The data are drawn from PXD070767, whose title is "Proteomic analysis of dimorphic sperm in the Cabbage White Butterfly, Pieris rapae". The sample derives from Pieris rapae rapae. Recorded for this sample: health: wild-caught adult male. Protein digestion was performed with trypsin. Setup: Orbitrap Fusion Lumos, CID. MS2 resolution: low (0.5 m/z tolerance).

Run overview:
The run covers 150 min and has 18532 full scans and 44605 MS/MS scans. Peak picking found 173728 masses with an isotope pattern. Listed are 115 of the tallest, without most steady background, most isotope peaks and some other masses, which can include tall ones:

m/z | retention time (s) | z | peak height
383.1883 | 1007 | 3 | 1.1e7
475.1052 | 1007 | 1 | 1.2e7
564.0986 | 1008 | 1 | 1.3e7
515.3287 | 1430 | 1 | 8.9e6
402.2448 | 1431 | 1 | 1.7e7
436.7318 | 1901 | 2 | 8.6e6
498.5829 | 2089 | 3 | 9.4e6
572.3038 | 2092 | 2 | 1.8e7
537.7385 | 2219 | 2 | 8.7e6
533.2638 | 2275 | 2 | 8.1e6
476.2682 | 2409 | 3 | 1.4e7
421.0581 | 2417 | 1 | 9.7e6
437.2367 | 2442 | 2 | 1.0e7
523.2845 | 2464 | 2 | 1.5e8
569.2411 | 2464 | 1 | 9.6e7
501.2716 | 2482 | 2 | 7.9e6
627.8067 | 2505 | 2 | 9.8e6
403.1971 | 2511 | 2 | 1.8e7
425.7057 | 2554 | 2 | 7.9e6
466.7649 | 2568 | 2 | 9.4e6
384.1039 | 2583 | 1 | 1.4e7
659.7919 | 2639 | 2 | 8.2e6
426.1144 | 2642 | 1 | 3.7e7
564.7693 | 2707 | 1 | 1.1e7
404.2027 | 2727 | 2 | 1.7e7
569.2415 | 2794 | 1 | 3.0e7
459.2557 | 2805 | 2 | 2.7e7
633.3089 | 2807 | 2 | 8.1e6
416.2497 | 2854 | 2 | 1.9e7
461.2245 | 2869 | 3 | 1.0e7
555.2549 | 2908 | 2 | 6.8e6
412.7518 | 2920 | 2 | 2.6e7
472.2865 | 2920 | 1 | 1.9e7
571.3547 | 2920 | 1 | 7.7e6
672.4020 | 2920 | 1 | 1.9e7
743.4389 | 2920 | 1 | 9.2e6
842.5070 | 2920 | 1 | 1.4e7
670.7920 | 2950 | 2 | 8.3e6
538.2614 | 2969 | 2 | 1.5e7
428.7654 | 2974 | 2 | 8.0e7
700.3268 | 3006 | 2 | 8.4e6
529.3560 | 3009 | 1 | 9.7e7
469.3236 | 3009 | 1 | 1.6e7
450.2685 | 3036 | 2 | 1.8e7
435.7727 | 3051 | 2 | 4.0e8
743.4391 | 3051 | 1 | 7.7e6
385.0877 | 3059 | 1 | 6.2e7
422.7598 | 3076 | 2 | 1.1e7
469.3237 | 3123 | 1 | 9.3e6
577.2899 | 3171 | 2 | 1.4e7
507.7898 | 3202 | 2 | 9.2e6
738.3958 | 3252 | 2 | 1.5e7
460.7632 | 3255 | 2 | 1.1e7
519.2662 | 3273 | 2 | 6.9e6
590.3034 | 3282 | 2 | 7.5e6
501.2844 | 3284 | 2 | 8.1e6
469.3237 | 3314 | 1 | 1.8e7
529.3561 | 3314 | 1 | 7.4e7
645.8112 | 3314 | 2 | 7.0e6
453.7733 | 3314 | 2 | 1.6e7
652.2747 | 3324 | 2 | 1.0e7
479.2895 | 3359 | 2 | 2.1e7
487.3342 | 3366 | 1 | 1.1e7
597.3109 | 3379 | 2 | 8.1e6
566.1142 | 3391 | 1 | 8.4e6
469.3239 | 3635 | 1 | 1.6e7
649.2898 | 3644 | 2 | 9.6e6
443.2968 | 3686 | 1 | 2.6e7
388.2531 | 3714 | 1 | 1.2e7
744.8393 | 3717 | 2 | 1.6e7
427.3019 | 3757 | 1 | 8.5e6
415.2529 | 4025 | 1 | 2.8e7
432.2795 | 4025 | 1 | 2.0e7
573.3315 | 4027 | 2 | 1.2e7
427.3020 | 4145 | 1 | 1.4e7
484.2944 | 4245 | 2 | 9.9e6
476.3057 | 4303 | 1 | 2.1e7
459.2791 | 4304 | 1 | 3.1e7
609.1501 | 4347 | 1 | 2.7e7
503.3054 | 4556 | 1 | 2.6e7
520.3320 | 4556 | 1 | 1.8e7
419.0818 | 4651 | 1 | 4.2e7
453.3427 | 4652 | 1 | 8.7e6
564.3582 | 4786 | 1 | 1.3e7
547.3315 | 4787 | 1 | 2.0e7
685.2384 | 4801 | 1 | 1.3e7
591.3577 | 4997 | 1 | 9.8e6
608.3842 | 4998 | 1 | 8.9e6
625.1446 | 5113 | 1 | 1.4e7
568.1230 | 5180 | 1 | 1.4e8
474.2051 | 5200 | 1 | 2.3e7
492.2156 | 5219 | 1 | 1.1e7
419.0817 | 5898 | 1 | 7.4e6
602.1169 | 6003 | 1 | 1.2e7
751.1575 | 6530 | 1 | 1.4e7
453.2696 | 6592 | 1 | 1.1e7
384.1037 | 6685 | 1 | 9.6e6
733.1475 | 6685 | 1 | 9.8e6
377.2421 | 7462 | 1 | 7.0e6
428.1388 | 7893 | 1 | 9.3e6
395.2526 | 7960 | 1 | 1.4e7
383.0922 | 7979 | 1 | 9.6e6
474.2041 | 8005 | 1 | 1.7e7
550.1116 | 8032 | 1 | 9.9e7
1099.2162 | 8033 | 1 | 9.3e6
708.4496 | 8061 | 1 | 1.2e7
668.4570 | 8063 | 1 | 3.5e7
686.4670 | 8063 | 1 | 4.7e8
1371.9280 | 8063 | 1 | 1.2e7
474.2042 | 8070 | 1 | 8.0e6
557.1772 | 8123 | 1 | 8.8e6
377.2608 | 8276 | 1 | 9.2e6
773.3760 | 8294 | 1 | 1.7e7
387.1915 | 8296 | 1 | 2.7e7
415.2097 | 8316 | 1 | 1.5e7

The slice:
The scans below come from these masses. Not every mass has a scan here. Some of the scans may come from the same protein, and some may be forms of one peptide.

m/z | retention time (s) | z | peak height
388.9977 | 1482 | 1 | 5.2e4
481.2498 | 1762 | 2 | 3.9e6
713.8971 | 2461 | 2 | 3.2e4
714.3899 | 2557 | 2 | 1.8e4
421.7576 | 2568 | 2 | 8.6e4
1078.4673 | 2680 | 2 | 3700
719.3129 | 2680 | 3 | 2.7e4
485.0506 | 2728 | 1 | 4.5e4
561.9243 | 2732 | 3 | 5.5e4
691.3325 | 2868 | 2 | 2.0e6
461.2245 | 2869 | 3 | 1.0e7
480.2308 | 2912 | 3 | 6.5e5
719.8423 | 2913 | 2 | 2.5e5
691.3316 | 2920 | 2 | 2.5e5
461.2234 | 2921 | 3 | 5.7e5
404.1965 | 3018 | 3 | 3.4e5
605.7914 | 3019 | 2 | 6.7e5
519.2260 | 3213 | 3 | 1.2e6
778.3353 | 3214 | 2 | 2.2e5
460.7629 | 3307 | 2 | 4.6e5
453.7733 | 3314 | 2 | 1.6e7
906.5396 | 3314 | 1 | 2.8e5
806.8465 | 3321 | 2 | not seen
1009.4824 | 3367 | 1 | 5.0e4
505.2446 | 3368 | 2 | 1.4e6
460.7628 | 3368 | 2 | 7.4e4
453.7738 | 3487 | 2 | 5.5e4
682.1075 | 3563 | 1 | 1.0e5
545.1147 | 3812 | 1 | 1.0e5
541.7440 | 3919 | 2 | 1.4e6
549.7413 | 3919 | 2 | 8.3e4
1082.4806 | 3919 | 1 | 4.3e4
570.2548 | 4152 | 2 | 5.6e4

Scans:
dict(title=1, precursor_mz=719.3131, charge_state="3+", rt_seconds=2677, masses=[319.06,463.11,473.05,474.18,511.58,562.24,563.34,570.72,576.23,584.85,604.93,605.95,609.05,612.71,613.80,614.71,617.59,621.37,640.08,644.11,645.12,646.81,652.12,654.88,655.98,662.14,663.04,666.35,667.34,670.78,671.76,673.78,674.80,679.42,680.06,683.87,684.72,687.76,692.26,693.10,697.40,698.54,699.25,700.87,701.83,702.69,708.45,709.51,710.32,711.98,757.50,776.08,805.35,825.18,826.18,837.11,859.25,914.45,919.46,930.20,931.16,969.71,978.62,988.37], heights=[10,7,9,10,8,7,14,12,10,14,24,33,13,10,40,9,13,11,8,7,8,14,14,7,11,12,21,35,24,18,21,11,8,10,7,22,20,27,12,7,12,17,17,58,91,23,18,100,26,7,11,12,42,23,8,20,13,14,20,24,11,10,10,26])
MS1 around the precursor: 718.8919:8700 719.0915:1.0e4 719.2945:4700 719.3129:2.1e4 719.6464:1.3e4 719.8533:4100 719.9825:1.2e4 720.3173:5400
Marked peaks: 805.35: b13²⁺, 613.80: y10²⁺, 666.35: b11²⁺, 988.37: y8, 930.20: b8, 825.18: y7, 919.46: b15²⁺, 584.85: b10²⁺, 563.34: y9²⁺, 662.14: y6, 931.16: b8+i, 319.06: y3, 826.18: y7+i, 645.12: y6-NH3, 644.11: y6-H2O
Peptide call: SNENRDVDTHYYDLDGSR (strong)
From: Uncharacterized protein (A0A220K8L8, Pieris rapae)

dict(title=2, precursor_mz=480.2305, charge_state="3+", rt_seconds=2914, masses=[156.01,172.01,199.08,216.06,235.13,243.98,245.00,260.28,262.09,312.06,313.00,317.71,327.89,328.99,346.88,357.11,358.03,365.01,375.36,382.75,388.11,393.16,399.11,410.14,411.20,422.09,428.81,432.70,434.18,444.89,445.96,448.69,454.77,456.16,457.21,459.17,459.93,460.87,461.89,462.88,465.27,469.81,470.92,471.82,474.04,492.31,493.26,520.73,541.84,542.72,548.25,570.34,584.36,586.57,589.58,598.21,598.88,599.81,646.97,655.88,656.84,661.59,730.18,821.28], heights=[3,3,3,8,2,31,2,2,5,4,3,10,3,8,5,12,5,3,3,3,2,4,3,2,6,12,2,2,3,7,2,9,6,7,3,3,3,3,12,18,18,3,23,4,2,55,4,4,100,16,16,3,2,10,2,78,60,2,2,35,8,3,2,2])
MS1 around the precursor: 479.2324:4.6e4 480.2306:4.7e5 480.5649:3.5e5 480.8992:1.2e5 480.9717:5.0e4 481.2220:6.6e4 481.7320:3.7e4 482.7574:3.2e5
Marked peaks: 541.84: y9²⁺, 598.21: y10²⁺, 492.31: y8²⁺, 655.88: y11²⁺, 243.98: b2, 357.11: b3, 317.71: y5²⁺, 448.69: y7²⁺, 216.06: a2, 456.16: b4, 262.09: y2, 375.36: y6²⁺, 457.21: b4+i
Peptide call: (cam)-ADIVSFDDKESR (strong)
From: Uncharacterized protein (A0A220K8L8, Pieris rapae)

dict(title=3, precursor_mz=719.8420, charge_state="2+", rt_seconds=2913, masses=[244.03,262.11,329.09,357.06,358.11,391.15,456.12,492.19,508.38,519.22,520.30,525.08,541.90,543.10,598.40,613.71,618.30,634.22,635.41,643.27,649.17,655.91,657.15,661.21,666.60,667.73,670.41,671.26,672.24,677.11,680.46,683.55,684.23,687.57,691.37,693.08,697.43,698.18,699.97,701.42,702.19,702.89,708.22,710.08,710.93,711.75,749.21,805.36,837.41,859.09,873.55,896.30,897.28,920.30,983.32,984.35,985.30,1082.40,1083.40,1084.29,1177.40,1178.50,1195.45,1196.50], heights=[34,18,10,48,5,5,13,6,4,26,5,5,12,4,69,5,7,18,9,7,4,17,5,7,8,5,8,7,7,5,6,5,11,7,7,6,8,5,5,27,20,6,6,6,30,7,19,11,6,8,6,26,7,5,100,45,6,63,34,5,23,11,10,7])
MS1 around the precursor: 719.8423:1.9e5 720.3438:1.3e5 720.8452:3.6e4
Same neutral mass as scan 2, in a different charge state and at about the same time. The peaks in common include scan 2's b2, b3, b4, y2, y8²⁺, y9²⁺, y10²⁺ and y11²⁺.
Marked peaks: 983.32: y8, 598.40: y10²⁺, 1082.40: y9, 357.06: b3, 984.35: y8+i, 244.03: b2, 1083.40: y9+i, 710.93: precursor-H2O²⁺, 519.22: y4, 896.30: y7, 1177.40: b10, 749.21: y6, 634.22: y5, 262.11: y2, 655.91: y11²⁺, 456.12: b4, 541.90: y9²⁺, 805.36: b7, 1195.45: y10, 329.09: a3, 635.41: y5+i, 672.24: b6-H2O, 897.28: y7+i, 1196.50: y10+i, 492.19: y8²⁺, 920.30: b8, 358.11: b3+i, 520.30: y4+i, 525.08: b5-H2O, 391.15: y3
Peptide call: (cam)-ADIVSFDDKESR (moderate)
From: Uncharacterized protein (A0A220K8L8, Pieris rapae), if the peptide is right

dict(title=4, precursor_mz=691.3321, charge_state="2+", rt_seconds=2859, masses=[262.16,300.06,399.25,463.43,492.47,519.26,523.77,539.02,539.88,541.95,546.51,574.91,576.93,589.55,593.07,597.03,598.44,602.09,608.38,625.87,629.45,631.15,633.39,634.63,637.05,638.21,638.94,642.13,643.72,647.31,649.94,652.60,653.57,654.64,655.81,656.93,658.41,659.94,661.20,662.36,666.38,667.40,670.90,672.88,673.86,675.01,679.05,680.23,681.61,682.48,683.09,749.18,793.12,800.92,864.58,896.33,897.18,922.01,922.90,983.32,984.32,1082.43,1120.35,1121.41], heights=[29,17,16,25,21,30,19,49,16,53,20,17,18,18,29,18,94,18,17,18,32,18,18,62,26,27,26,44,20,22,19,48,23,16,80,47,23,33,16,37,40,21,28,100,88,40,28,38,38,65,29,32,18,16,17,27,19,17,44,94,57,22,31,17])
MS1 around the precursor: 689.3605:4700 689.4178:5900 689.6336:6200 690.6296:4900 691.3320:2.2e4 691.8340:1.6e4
Against scan 2, the neutral mass is about 57.02 Da lighter. Shared peaks include that scan's y2, y8²⁺, y9²⁺, y10²⁺ and y11²⁺. Moved by the same mass: that scan's b3 to 300.06, b4 to 399.25.
Marked peaks: 983.32: y8, 598.44: y10²⁺, 655.81: y11²⁺, 682.48: precursor-H2O²⁺, 984.32: y8+i, 541.95: y9²⁺, 749.18: y6, 1120.35: b10, 519.26: y4, 262.16: y2, 896.33: y7, 1082.43: y9, 492.47: y8²⁺, 897.18: y7+i, 633.39: b6, 1121.41: b10+i, 300.06: b3, 399.25: b4
Peptide call: ADIVSFDDKESR (very strong)
From: Uncharacterized protein (A0A220K8L8, Pieris rapae)

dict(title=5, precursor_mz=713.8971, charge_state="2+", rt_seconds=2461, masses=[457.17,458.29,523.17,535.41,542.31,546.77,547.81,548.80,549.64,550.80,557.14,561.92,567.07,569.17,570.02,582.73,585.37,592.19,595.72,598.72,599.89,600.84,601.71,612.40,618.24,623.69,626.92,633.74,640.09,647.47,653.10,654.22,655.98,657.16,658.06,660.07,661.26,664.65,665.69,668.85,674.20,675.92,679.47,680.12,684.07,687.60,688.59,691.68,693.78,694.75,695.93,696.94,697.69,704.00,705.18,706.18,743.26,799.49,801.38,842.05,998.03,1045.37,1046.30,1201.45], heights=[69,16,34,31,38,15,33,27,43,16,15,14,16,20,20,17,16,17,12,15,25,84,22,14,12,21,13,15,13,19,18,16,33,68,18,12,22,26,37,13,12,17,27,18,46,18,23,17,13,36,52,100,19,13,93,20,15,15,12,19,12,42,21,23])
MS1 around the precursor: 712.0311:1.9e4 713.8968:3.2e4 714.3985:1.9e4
Marked peaks: 705.18: precursor-H2O²⁺, 600.84: y11²⁺, 457.17: y4, 585.37: y5, 458.29: y4+i, 799.49: y7, 743.26: b7
Peptide call: LLSANEDVKPVNK (very strong)
From: Uncharacterized protein (A0A220K8L8, Pieris rapae)

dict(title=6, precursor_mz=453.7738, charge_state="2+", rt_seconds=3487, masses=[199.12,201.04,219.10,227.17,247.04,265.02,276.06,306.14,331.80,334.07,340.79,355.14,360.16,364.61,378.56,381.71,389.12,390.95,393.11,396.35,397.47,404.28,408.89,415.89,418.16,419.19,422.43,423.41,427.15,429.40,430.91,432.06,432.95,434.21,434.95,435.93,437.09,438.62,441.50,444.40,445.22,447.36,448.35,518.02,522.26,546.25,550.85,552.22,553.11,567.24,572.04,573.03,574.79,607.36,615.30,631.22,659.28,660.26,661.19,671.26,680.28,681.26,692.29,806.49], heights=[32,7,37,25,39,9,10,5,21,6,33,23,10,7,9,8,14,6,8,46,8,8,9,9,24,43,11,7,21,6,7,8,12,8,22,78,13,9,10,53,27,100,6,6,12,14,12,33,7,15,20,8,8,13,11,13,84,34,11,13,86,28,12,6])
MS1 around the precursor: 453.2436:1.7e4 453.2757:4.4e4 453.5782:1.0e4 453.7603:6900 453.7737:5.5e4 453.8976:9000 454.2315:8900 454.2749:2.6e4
Marked peaks: 680.28: y5, 444.40: precursor-H2O²⁺, 552.22: y4, 340.79: y5²⁺, 199.12: a2, 681.26: y5+i, 227.17: b2, 355.14: b3, 389.12: y3, 631.22: b5, 276.06: y2, 553.11: y4+i
Peptide call: LIQYLTR (strong)
From: Uncharacterized protein (A0A220K8L8, Pieris rapae)

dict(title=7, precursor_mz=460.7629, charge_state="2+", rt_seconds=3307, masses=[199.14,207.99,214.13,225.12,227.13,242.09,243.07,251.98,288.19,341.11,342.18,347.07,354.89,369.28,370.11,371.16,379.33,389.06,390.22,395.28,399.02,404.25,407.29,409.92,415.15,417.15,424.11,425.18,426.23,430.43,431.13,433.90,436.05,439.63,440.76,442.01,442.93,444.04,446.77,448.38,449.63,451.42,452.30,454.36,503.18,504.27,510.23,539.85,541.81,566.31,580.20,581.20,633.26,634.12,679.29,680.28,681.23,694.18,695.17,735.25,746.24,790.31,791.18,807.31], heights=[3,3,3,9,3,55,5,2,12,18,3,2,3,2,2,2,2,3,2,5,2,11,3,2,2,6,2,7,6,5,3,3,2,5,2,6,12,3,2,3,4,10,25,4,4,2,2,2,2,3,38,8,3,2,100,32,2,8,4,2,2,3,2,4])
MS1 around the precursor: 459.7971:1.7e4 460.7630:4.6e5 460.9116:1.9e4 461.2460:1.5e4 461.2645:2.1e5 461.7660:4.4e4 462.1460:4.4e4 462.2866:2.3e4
Marked peaks: 679.29: y5, 242.09: b2, 580.20: y4, 680.28: y5+i, 341.11: b3, 288.19: y2, 404.25: y6²⁺, 451.42: precursor-H2O²⁺, 225.12: b2-NH3, 581.20: y4+i, 417.15: y3, 807.31: y6, 790.31: y6-NH3, 214.13: a2, 633.26: b5
Peptide call: IQVYEIR (very strong)
From: Uncharacterized protein (A0A220K8L8, Pieris rapae)

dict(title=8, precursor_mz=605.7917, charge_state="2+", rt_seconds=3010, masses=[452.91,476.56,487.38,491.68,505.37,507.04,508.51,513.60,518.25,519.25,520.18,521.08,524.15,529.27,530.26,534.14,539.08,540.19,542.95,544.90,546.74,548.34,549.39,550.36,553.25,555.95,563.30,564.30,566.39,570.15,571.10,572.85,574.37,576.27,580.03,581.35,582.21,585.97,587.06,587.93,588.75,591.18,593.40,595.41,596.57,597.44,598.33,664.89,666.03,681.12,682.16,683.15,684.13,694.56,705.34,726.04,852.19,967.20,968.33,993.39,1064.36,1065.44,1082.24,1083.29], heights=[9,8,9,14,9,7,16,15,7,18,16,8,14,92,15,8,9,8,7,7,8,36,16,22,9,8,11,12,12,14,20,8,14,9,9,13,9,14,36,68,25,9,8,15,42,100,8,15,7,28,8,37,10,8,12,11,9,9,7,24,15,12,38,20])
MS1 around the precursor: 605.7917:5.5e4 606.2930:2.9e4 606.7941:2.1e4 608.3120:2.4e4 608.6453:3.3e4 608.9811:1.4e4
Marked peaks: 596.57: precursor-H2O²⁺, 1082.24: y9, 993.39: b8, 1083.29: y9+i, 1064.36: b9, 574.37: y5, 705.34: y6, 1065.44: b9+i, 967.20: y8
Peptide call: KDDFMENIAK (very strong)
From: Uncharacterized protein (A0A220K8L8, Pieris rapae)

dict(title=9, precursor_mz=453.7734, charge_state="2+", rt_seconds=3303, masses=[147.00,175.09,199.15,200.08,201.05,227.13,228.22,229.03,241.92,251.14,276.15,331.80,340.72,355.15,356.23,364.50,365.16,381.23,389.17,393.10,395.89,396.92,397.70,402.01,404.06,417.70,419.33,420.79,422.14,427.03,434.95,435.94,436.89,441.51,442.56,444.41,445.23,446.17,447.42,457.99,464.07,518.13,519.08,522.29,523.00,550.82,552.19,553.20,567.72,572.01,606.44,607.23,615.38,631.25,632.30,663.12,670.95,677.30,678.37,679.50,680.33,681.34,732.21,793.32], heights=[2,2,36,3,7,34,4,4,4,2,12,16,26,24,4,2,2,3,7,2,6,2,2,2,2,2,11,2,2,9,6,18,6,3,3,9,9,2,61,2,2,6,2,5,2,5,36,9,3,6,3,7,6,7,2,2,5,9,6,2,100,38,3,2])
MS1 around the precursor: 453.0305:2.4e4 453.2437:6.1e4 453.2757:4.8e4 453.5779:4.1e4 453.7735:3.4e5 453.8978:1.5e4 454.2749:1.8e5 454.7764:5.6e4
Same precursor as scan 6, but 3 min earlier. The peaks in common include that scan's b2, b3, b5, y2, y3, y4, y5 and y5²⁺.
Marked peaks: 680.33: y5, 681.34: y5+i, 199.15: a2, 552.19: y4, 227.13: b2, 340.72: y5²⁺, 355.15: b3, 331.80: y5-H2O²⁺, 276.15: y2, 553.20: y4+i, 389.17: y3, 631.25: b5, 518.13: b4, 356.23: b3+i, 793.32: y6, 519.08: b4+i, 175.09: y1, 632.30: b5+i
Peptide call: LIQYLTR (very strong)
From: Uncharacterized protein (A0A220K8L8, Pieris rapae)

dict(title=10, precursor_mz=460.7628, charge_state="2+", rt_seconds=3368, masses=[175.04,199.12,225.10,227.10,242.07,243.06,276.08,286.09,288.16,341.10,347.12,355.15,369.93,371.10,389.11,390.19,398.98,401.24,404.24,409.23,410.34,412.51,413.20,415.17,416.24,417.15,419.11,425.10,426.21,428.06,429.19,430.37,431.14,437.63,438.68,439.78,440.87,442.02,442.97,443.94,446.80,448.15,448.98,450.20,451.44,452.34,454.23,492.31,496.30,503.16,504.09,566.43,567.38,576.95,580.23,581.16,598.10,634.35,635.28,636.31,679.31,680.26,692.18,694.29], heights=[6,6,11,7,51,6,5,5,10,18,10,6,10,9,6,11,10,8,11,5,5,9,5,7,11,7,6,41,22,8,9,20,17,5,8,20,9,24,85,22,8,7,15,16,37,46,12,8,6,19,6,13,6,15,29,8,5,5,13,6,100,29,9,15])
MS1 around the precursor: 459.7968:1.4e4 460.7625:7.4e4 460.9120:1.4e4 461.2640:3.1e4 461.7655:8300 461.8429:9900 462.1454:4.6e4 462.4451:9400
Same precursor as scan 7. Recurring here: scan 7's b2, b3, y2, y4, y5 and y6²⁺.
Marked peaks: 679.31: y5, 242.07: b2, 451.44: precursor-H2O²⁺, 580.23: y4, 680.26: y5+i, 341.10: b3, 404.24: y6²⁺, 225.10: b2-NH3, 288.16: y2, 581.16: y4+i, 175.04: y1
Peptide call: IQVYEIR (very strong)
From: Uncharacterized protein (A0A220K8L8, Pieris rapae)

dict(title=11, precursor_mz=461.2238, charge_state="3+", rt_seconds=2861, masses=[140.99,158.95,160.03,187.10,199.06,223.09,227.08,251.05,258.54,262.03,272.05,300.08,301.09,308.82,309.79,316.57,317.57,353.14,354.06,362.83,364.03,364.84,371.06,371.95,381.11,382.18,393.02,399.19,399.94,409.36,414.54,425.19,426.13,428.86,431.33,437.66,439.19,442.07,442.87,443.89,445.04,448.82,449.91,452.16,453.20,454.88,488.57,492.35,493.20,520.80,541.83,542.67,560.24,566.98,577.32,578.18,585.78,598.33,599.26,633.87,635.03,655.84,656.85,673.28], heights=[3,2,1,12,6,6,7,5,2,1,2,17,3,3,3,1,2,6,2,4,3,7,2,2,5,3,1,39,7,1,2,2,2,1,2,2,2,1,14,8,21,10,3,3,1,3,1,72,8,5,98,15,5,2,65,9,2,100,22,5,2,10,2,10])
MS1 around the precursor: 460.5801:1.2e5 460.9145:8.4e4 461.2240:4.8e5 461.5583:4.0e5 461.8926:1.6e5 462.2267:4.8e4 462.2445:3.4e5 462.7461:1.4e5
Same neutral mass as scan 4, at another charge and at about the same time. Shared peaks include scan 4's b3, b4, y8²⁺, y9²⁺, y10²⁺ and y11²⁺.
Marked peaks: 598.33: y10²⁺, 541.83: y9²⁺, 492.35: y8²⁺, 399.19: b4, 300.08: b3, 187.10: b2, 655.84: y11²⁺, 448.82: y7²⁺, 272.05: a3
Peptide call: ADIVSFDDKESR (very strong)
From: Uncharacterized protein (A0A220K8L8, Pieris rapae)

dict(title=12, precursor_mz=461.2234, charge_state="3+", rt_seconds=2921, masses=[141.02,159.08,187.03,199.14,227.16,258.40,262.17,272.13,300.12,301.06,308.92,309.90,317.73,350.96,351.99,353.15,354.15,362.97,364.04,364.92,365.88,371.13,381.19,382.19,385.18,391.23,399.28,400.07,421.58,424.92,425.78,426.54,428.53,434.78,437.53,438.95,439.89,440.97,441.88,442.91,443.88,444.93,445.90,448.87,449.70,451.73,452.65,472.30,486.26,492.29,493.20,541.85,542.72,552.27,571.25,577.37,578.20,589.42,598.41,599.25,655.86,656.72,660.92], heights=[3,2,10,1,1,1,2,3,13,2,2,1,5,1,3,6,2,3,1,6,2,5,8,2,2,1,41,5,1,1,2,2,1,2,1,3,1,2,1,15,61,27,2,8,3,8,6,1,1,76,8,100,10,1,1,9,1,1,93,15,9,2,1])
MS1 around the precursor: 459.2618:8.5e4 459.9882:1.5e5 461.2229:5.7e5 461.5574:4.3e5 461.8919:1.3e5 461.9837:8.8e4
The same precursor as scan 11. Recurring here: scan 11's b2, b3, b4, y7²⁺, y8²⁺, y9²⁺, y10²⁺ and y11²⁺.
Marked peaks: 541.85: y9²⁺, 598.41: y10²⁺, 492.29: y8²⁺, 399.28: b4, 300.12: b3, 187.03: b2, 655.86: y11²⁺, 448.87: y7²⁺, 381.19: b4-H2O, 272.13: a3, 159.08: a2, 382.19: b4-H2O+i
Peptide call: ADIVSFDDKESR (very strong)
From: Uncharacterized protein (A0A220K8L8, Pieris rapae)

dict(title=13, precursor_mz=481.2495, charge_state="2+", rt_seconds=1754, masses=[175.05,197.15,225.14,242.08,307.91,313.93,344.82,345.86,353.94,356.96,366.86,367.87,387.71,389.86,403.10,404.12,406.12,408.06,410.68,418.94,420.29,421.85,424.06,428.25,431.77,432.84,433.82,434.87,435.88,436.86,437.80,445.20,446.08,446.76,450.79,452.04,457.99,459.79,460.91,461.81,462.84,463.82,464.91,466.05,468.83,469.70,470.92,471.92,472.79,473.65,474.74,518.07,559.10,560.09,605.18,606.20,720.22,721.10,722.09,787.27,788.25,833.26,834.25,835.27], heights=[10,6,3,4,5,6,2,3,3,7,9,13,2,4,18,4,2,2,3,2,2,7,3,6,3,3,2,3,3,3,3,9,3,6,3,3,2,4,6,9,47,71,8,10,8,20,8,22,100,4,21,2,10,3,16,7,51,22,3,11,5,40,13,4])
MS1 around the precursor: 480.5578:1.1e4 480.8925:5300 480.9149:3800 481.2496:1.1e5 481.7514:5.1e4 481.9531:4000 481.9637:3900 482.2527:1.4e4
Marked peaks: 720.22: y6, 833.26: y7, 721.10: y6+i, 471.92: precursor-H2O²⁺, 403.10: y3, 605.18: y5, 834.25: y7+i, 787.27: b7, 175.05: y1, 559.10: b5, 606.20: y5+i, 788.25: b7+i, 404.12: y3+i, 242.08: b2, 225.14: b2-NH3, 560.09: b5+i, 518.07: y4
Peptide call: KIDSDLDR (moderate)
From: Uncharacterized protein (A0A220K8L8, Pieris rapae), if the peptide is right

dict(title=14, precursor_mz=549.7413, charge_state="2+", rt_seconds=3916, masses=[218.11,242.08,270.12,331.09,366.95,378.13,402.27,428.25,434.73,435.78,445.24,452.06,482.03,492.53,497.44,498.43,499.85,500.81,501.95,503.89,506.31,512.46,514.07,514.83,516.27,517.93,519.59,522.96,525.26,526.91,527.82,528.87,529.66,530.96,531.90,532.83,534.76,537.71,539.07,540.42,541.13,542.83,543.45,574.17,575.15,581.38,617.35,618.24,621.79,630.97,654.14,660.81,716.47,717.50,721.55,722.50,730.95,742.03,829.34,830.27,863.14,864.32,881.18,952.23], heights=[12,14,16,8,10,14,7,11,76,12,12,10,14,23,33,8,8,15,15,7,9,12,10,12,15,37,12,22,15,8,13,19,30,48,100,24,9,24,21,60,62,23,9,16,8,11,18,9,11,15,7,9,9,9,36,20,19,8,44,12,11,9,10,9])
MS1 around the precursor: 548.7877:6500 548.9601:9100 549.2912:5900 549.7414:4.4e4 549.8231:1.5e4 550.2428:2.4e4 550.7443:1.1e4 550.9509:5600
Marked peaks: 434.73: y7²⁺, 541.13: precursor-H2O²⁺, 721.55: y6, 492.53: y8²⁺, 722.50: y6+i, 525.26: b4, 378.13: b3, 445.24: y4, 218.11: y2, 331.09: y3, 654.14: b5
Peptide call: DDFM(ox)ENIAK (very strong)
From: Uncharacterized protein (A0A220K8L8, Pieris rapae)

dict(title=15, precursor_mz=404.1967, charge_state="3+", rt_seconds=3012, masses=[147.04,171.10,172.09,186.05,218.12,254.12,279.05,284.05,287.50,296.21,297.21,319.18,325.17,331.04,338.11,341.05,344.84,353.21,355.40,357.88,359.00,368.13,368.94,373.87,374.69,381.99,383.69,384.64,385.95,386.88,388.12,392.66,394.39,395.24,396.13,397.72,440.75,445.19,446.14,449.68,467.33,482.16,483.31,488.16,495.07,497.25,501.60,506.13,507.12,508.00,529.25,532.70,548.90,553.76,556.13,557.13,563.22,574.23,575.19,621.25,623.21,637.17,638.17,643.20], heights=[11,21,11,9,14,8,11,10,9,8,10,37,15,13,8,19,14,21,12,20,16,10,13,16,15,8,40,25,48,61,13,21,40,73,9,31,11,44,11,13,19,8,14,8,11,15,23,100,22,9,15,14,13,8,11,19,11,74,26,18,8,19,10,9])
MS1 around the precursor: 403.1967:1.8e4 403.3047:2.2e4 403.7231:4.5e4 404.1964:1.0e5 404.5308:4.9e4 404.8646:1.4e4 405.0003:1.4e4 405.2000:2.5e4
Against scan 14, the neutral mass is about 112.10 Da heavier. Recurring here: that scan's y2 and y4. Shifted by that mass: scan 14's b4 to 637.17 (b5 here).
Marked peaks: 506.13: b4, 574.23: y5, 445.19: y4, 383.69: b6²⁺, 319.18: b5²⁺, 575.19: y5+i, 507.12: b4+i, 353.21: y6²⁺, 637.17: b5, 341.05: b3-H2O, 497.25: b8²⁺, 532.70: b9²⁺ or y9-H2O²⁺, 218.12: y2, 331.04: a3 or y3, 147.04: y1, 440.75: b7²⁺, 446.14: y4+i, 638.17: b5+i, 287.50: y5²⁺
Peptide call: KDDFMENIAK (very strong)
From: Uncharacterized protein (A0A220K8L8, Pieris rapae)

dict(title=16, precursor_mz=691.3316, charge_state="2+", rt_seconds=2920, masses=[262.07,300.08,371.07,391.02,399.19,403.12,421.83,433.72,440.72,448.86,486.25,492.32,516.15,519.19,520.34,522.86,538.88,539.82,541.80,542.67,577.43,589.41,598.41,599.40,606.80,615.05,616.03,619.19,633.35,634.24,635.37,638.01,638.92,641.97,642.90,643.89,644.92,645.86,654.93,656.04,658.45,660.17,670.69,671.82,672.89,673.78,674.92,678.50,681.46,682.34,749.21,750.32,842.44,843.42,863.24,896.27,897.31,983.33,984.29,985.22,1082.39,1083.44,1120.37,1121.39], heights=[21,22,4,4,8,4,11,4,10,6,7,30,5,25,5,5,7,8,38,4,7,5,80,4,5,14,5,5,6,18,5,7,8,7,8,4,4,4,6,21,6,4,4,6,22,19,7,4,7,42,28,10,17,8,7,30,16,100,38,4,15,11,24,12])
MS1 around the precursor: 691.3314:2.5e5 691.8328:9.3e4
Same neutral mass as scan 12, at another charge and at about the same time. Recurring here: scan 12's b3, b4, y8²⁺, y9²⁺, y10²⁺ and y11²⁺.
Marked peaks: 983.33: y8, 598.41: y10²⁺, 682.34: precursor-H2O²⁺, 541.80: y9²⁺, 984.29: y8+i, 492.32: y8²⁺, 896.27: y7, 749.21: y6, 519.19: y4, 1120.37: b10, 300.08: b3, 262.07: y2, 656.04: y11²⁺, 634.24: y5, 897.31: y7+i, 1082.39: y9, 1121.39: b10+i, 1083.44: y9+i, 750.32: y6+i, 399.19: b4, 863.24: b8, 486.25: b5, 633.35: b6, 635.37: y5+i, 520.34: y4+i, 391.02: y3, 371.07: a4
Peptide call: ADIVSFDDKESR (very strong)
From: Uncharacterized protein (A0A220K8L8, Pieris rapae)

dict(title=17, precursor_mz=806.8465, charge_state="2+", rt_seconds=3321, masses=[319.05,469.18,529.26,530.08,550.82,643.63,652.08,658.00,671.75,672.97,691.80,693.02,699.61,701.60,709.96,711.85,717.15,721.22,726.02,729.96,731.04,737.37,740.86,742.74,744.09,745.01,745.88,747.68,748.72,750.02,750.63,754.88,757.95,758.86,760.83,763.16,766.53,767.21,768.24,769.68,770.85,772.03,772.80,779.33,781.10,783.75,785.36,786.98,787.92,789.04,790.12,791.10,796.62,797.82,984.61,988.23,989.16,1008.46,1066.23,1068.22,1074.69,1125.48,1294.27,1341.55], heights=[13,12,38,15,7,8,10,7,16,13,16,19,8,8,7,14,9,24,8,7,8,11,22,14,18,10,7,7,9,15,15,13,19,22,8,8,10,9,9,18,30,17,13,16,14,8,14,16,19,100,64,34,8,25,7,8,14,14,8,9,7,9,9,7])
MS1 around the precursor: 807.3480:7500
Marked peaks: 529.26: y5-H2O, 797.82: precursor-H2O²⁺, 530.08: y5-H2O+i, 319.05: y3, 1125.48: y9, 1066.23: b8, 1341.55: y11
Peptide call: (cam)-DVDTHYYDLDGSR (strong)
From: Uncharacterized protein (A0A220K8L8, Pieris rapae)

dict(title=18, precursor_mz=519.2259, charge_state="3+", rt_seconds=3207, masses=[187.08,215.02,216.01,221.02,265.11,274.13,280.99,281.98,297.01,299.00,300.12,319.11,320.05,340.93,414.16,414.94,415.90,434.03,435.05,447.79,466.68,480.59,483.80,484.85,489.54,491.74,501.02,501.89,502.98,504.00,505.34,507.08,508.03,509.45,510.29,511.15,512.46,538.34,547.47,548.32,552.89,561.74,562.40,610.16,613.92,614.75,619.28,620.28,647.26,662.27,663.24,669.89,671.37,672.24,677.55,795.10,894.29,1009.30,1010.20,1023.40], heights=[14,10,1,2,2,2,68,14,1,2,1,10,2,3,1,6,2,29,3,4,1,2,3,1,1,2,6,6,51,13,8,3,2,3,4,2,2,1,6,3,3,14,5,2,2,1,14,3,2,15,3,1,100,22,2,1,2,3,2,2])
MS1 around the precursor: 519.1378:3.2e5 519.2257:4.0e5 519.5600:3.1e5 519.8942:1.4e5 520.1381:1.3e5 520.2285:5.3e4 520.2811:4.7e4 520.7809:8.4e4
Relative to scan 1, this peptide measures about 600.26 Da lighter. Recurring here: that scan's y3, y6 and y10²⁺. Shifted by that mass, divided by the ion's charge: that scan's b13²⁺ to 505.34 (b8²⁺ here), b15²⁺ to 619.28 (b10²⁺ here).
Marked peaks: 671.37: y11²⁺, 434.03: y4, 662.27: y6, 561.74: b9²⁺, 619.28: b10²⁺, 187.08: a2, 215.02: b2, 319.11: y3, 505.34: b8²⁺, 435.05: y4+i, 663.24: y6+i, 1009.30: b8, 274.13: y5²⁺, 613.92: y10²⁺, 894.29: b7, 610.16: b10-H2O²⁺
Peptide call: DVDTHYYDLDGSR (very strong)
From: Uncharacterized protein (A0A220K8L8, Pieris rapae)

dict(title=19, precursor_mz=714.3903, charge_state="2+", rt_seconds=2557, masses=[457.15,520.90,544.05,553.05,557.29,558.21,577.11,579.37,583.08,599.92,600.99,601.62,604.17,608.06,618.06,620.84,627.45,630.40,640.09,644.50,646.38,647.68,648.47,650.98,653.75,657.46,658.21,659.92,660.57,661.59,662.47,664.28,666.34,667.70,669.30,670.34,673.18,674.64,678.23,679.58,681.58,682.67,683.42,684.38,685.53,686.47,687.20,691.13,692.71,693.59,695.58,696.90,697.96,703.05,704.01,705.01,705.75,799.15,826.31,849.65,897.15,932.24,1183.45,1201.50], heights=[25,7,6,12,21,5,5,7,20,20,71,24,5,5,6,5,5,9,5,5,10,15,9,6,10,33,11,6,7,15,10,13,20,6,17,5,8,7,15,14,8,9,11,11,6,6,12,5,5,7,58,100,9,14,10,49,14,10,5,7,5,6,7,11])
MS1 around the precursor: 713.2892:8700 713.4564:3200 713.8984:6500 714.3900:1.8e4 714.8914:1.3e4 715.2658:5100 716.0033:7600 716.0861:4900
Marked peaks: nothing assigned
Peptide call: unknown

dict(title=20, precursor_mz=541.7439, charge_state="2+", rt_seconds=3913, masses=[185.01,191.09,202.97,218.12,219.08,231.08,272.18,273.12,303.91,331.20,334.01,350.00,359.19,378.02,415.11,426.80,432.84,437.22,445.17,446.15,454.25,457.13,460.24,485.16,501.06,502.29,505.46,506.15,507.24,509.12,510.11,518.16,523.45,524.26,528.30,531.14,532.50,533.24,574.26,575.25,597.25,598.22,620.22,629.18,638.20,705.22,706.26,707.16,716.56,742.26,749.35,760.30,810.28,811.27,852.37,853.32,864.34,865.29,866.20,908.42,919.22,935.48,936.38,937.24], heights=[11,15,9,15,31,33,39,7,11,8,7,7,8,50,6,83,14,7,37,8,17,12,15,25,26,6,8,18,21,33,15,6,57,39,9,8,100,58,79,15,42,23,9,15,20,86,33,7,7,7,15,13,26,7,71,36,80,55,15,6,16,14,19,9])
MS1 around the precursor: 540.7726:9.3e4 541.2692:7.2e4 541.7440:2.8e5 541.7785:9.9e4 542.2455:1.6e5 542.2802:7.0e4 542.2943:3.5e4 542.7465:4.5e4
Relative to scan 14, the neutral mass is about 15.99 Da lighter. The peaks in common include that scan's b3, y2, y3 and y4. Shifted by that mass, divided by the ion's charge: scan 14's b4 to 509.12, b5 to 638.20, y6 to 705.22, y7²⁺ to 426.80.
Marked peaks: 532.50: precursor-H2O²⁺, 705.22: y6, 426.80: y7²⁺, 574.26: y5, 852.37: y7, 378.02: b3, 445.17: y4, 853.32: y7+i, 706.26: y6+i, 509.12: b4, 231.08: b2, 638.20: b5, 936.38: b8, 919.22: b8-NH3, 510.11: b4+i, 218.12: y2, 575.25: y5+i, 202.97: a2, 937.24: b8+i, 620.22: b5-H2O, 331.20: y3, 446.15: y4+i, 350.00: a3, 908.42: a8
Peptide call: DDFMENIAK (very strong)
From: Uncharacterized protein (A0A220K8L8, Pieris rapae)

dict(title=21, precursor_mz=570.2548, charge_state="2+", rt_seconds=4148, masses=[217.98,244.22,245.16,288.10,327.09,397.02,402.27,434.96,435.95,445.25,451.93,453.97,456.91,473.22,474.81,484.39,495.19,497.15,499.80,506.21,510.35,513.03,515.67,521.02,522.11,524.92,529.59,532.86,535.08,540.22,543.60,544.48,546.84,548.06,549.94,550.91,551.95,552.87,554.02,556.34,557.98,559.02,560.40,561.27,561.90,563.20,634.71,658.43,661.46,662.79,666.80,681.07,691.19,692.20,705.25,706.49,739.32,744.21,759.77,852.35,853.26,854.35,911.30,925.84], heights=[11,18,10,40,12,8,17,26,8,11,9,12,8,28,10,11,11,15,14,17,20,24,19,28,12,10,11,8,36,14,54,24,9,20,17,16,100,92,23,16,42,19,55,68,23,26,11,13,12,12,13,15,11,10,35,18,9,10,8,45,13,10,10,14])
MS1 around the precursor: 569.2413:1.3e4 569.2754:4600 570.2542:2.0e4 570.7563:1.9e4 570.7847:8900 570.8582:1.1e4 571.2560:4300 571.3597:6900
Marked peaks: 561.27: precursor-H2O²⁺, 852.35: y7, 288.10: b2, 705.25: y6, 434.96: b3, 548.06: b4-H2O, 853.26: y7+i, 445.25: y4, 484.39: y8²⁺, 217.98: y2, 435.95: b3+i
Peptide call: (cam)-DDFMENIAK (weak)
From: Uncharacterized protein (A0A220K8L8, Pieris rapae), if the peptide is right

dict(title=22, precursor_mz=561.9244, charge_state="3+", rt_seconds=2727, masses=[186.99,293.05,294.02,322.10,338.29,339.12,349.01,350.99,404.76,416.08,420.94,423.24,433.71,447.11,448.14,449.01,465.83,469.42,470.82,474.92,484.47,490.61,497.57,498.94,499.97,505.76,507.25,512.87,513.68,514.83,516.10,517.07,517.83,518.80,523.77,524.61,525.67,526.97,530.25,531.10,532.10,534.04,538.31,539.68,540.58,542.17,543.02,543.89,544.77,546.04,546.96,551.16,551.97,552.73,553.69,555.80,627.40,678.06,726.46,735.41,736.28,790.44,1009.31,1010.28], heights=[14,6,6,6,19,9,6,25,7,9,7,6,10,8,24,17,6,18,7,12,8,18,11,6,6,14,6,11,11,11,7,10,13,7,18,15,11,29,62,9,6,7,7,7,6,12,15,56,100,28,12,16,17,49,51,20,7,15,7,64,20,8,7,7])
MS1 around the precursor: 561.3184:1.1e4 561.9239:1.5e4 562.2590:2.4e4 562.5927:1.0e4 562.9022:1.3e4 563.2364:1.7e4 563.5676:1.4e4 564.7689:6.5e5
Compared with scan 18, the neutral mass is about 128.10 Da heavier. Recurring here: that scan's b8. Moved by the same mass, divided by the ion's charge: that scan's y5²⁺ to 338.29 (y6²⁺ here), y6 to 790.44 (y7 here), y10²⁺ to 678.06 (y11²⁺ here), y11²⁺ to 735.41 (y12²⁺ here).
Marked peaks: 735.41: y12²⁺, 552.73: b9-H2O²⁺, 448.14: b7²⁺, 338.29: y6²⁺, 523.77: y13³⁺, 678.06: y11²⁺, 790.44: y7, 1009.31: b8, 726.46: y12-H2O²⁺, 627.40: y10²⁺
Peptide call: DVDTHYYDLDGSRK (moderate)
From: Uncharacterized protein (A0A220K8L8, Pieris rapae), if the peptide is right

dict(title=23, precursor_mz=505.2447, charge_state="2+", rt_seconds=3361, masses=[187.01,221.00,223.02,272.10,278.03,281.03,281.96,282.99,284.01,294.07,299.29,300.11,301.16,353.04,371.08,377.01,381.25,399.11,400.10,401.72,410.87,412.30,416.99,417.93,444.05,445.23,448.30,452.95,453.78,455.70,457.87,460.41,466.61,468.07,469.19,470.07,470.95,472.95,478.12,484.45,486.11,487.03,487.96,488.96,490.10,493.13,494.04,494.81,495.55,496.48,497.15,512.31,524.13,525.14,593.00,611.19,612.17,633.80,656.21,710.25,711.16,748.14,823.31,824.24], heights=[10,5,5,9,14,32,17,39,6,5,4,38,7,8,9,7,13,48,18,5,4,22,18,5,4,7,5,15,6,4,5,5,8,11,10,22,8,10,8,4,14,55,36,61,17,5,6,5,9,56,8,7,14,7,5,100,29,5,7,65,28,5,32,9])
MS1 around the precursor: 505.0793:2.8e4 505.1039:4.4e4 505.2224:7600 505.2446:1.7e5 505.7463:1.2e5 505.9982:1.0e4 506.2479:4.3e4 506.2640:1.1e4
Compared with scan 12, the neutral mass is about 372.17 Da lighter. Shared peaks include scan 12's b2, b3 and b4. Moved by the same mass, divided by the ion's charge: that scan's y10²⁺ to 412.30 (y7²⁺ here).
Marked peaks: 611.19: y5, 710.25: y6, 496.48: precursor-H2O²⁺, 399.11: b4, 300.11: b3, 823.31: y7, 612.17: y5+i, 711.16: y6+i, 412.30: y7²⁺, 400.10: b4+i, 524.13: y4, 486.11: b5, 468.07: b5-H2O, 187.01: b2, 824.24: y7+i, 272.10: a3, 377.01: y3
Peptide call: ADIVSFDDK (very strong)
From: Uncharacterized protein (A0A220K8L8, Pieris rapae)

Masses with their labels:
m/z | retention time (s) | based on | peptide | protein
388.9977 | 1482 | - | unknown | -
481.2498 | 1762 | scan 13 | KIDSDLDR (uncertain) | Uncharacterized protein (A0A220K8L8), if the peptide is right
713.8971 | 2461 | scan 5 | LLSANEDVKPVNK | Uncharacterized protein (A0A220K8L8)
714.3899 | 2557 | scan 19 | unknown | -
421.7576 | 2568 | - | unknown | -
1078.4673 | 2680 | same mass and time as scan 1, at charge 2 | SNENRDVDTHYYDLDGSR | Uncharacterized protein (A0A220K8L8)
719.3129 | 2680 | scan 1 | SNENRDVDTHYYDLDGSR | Uncharacterized protein (A0A220K8L8)
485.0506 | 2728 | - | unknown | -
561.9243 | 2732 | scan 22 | DVDTHYYDLDGSRK (uncertain) | Uncharacterized protein (A0A220K8L8), if the peptide is right
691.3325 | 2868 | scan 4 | ADIVSFDDKESR | Uncharacterized protein (A0A220K8L8)
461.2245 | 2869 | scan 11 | ADIVSFDDKESR | Uncharacterized protein (A0A220K8L8)
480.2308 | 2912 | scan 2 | (cam)-ADIVSFDDKESR | Uncharacterized protein (A0A220K8L8)
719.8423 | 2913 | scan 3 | (cam)-ADIVSFDDKESR (uncertain) | Uncharacterized protein (A0A220K8L8), if the peptide is right
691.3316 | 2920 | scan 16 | ADIVSFDDKESR | Uncharacterized protein (A0A220K8L8)
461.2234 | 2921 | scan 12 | ADIVSFDDKESR | Uncharacterized protein (A0A220K8L8)
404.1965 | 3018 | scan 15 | KDDFMENIAK | Uncharacterized protein (A0A220K8L8)
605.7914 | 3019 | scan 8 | KDDFMENIAK | Uncharacterized protein (A0A220K8L8)
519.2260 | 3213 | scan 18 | DVDTHYYDLDGSR | Uncharacterized protein (A0A220K8L8)
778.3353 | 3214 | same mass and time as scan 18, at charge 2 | DVDTHYYDLDGSR | Uncharacterized protein (A0A220K8L8)
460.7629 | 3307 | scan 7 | IQVYEIR | Uncharacterized protein (A0A220K8L8)
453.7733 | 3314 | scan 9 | LIQYLTR | Uncharacterized protein (A0A220K8L8)
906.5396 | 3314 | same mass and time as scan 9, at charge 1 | LIQYLTR | Uncharacterized protein (A0A220K8L8)
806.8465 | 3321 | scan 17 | (cam)-DVDTHYYDLDGSR | Uncharacterized protein (A0A220K8L8)
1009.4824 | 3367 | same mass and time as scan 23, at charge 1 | ADIVSFDDK | Uncharacterized protein (A0A220K8L8)
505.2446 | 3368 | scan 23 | ADIVSFDDK | Uncharacterized protein (A0A220K8L8)
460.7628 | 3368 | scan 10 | IQVYEIR | Uncharacterized protein (A0A220K8L8)
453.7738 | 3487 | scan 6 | LIQYLTR | Uncharacterized protein (A0A220K8L8)
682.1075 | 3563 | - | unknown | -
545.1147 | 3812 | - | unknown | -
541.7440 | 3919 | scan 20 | DDFMENIAK | Uncharacterized protein (A0A220K8L8)
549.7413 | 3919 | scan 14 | DDFM(ox)ENIAK | Uncharacterized protein (A0A220K8L8)
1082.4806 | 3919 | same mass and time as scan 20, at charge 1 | DDFMENIAK | Uncharacterized protein (A0A220K8L8)
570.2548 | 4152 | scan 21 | (cam)-DDFMENIAK (only a guess) | Uncharacterized protein (A0A220K8L8), if the peptide is right

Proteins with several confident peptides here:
- Scans 1, 2, 4, 5, 6, 7, 8, 9, 10, 11, 12, 14, 15, 16, 17, 18, 20 and 23: 9 peptides of Uncharacterized protein (A0A220K8L8, Pieris rapae). These scans cover residues 24-30, 32-59, 75-87, 116-127 and 134-140 of its 206 residues. Scans 3, 13, 21 and 22 may belong here too.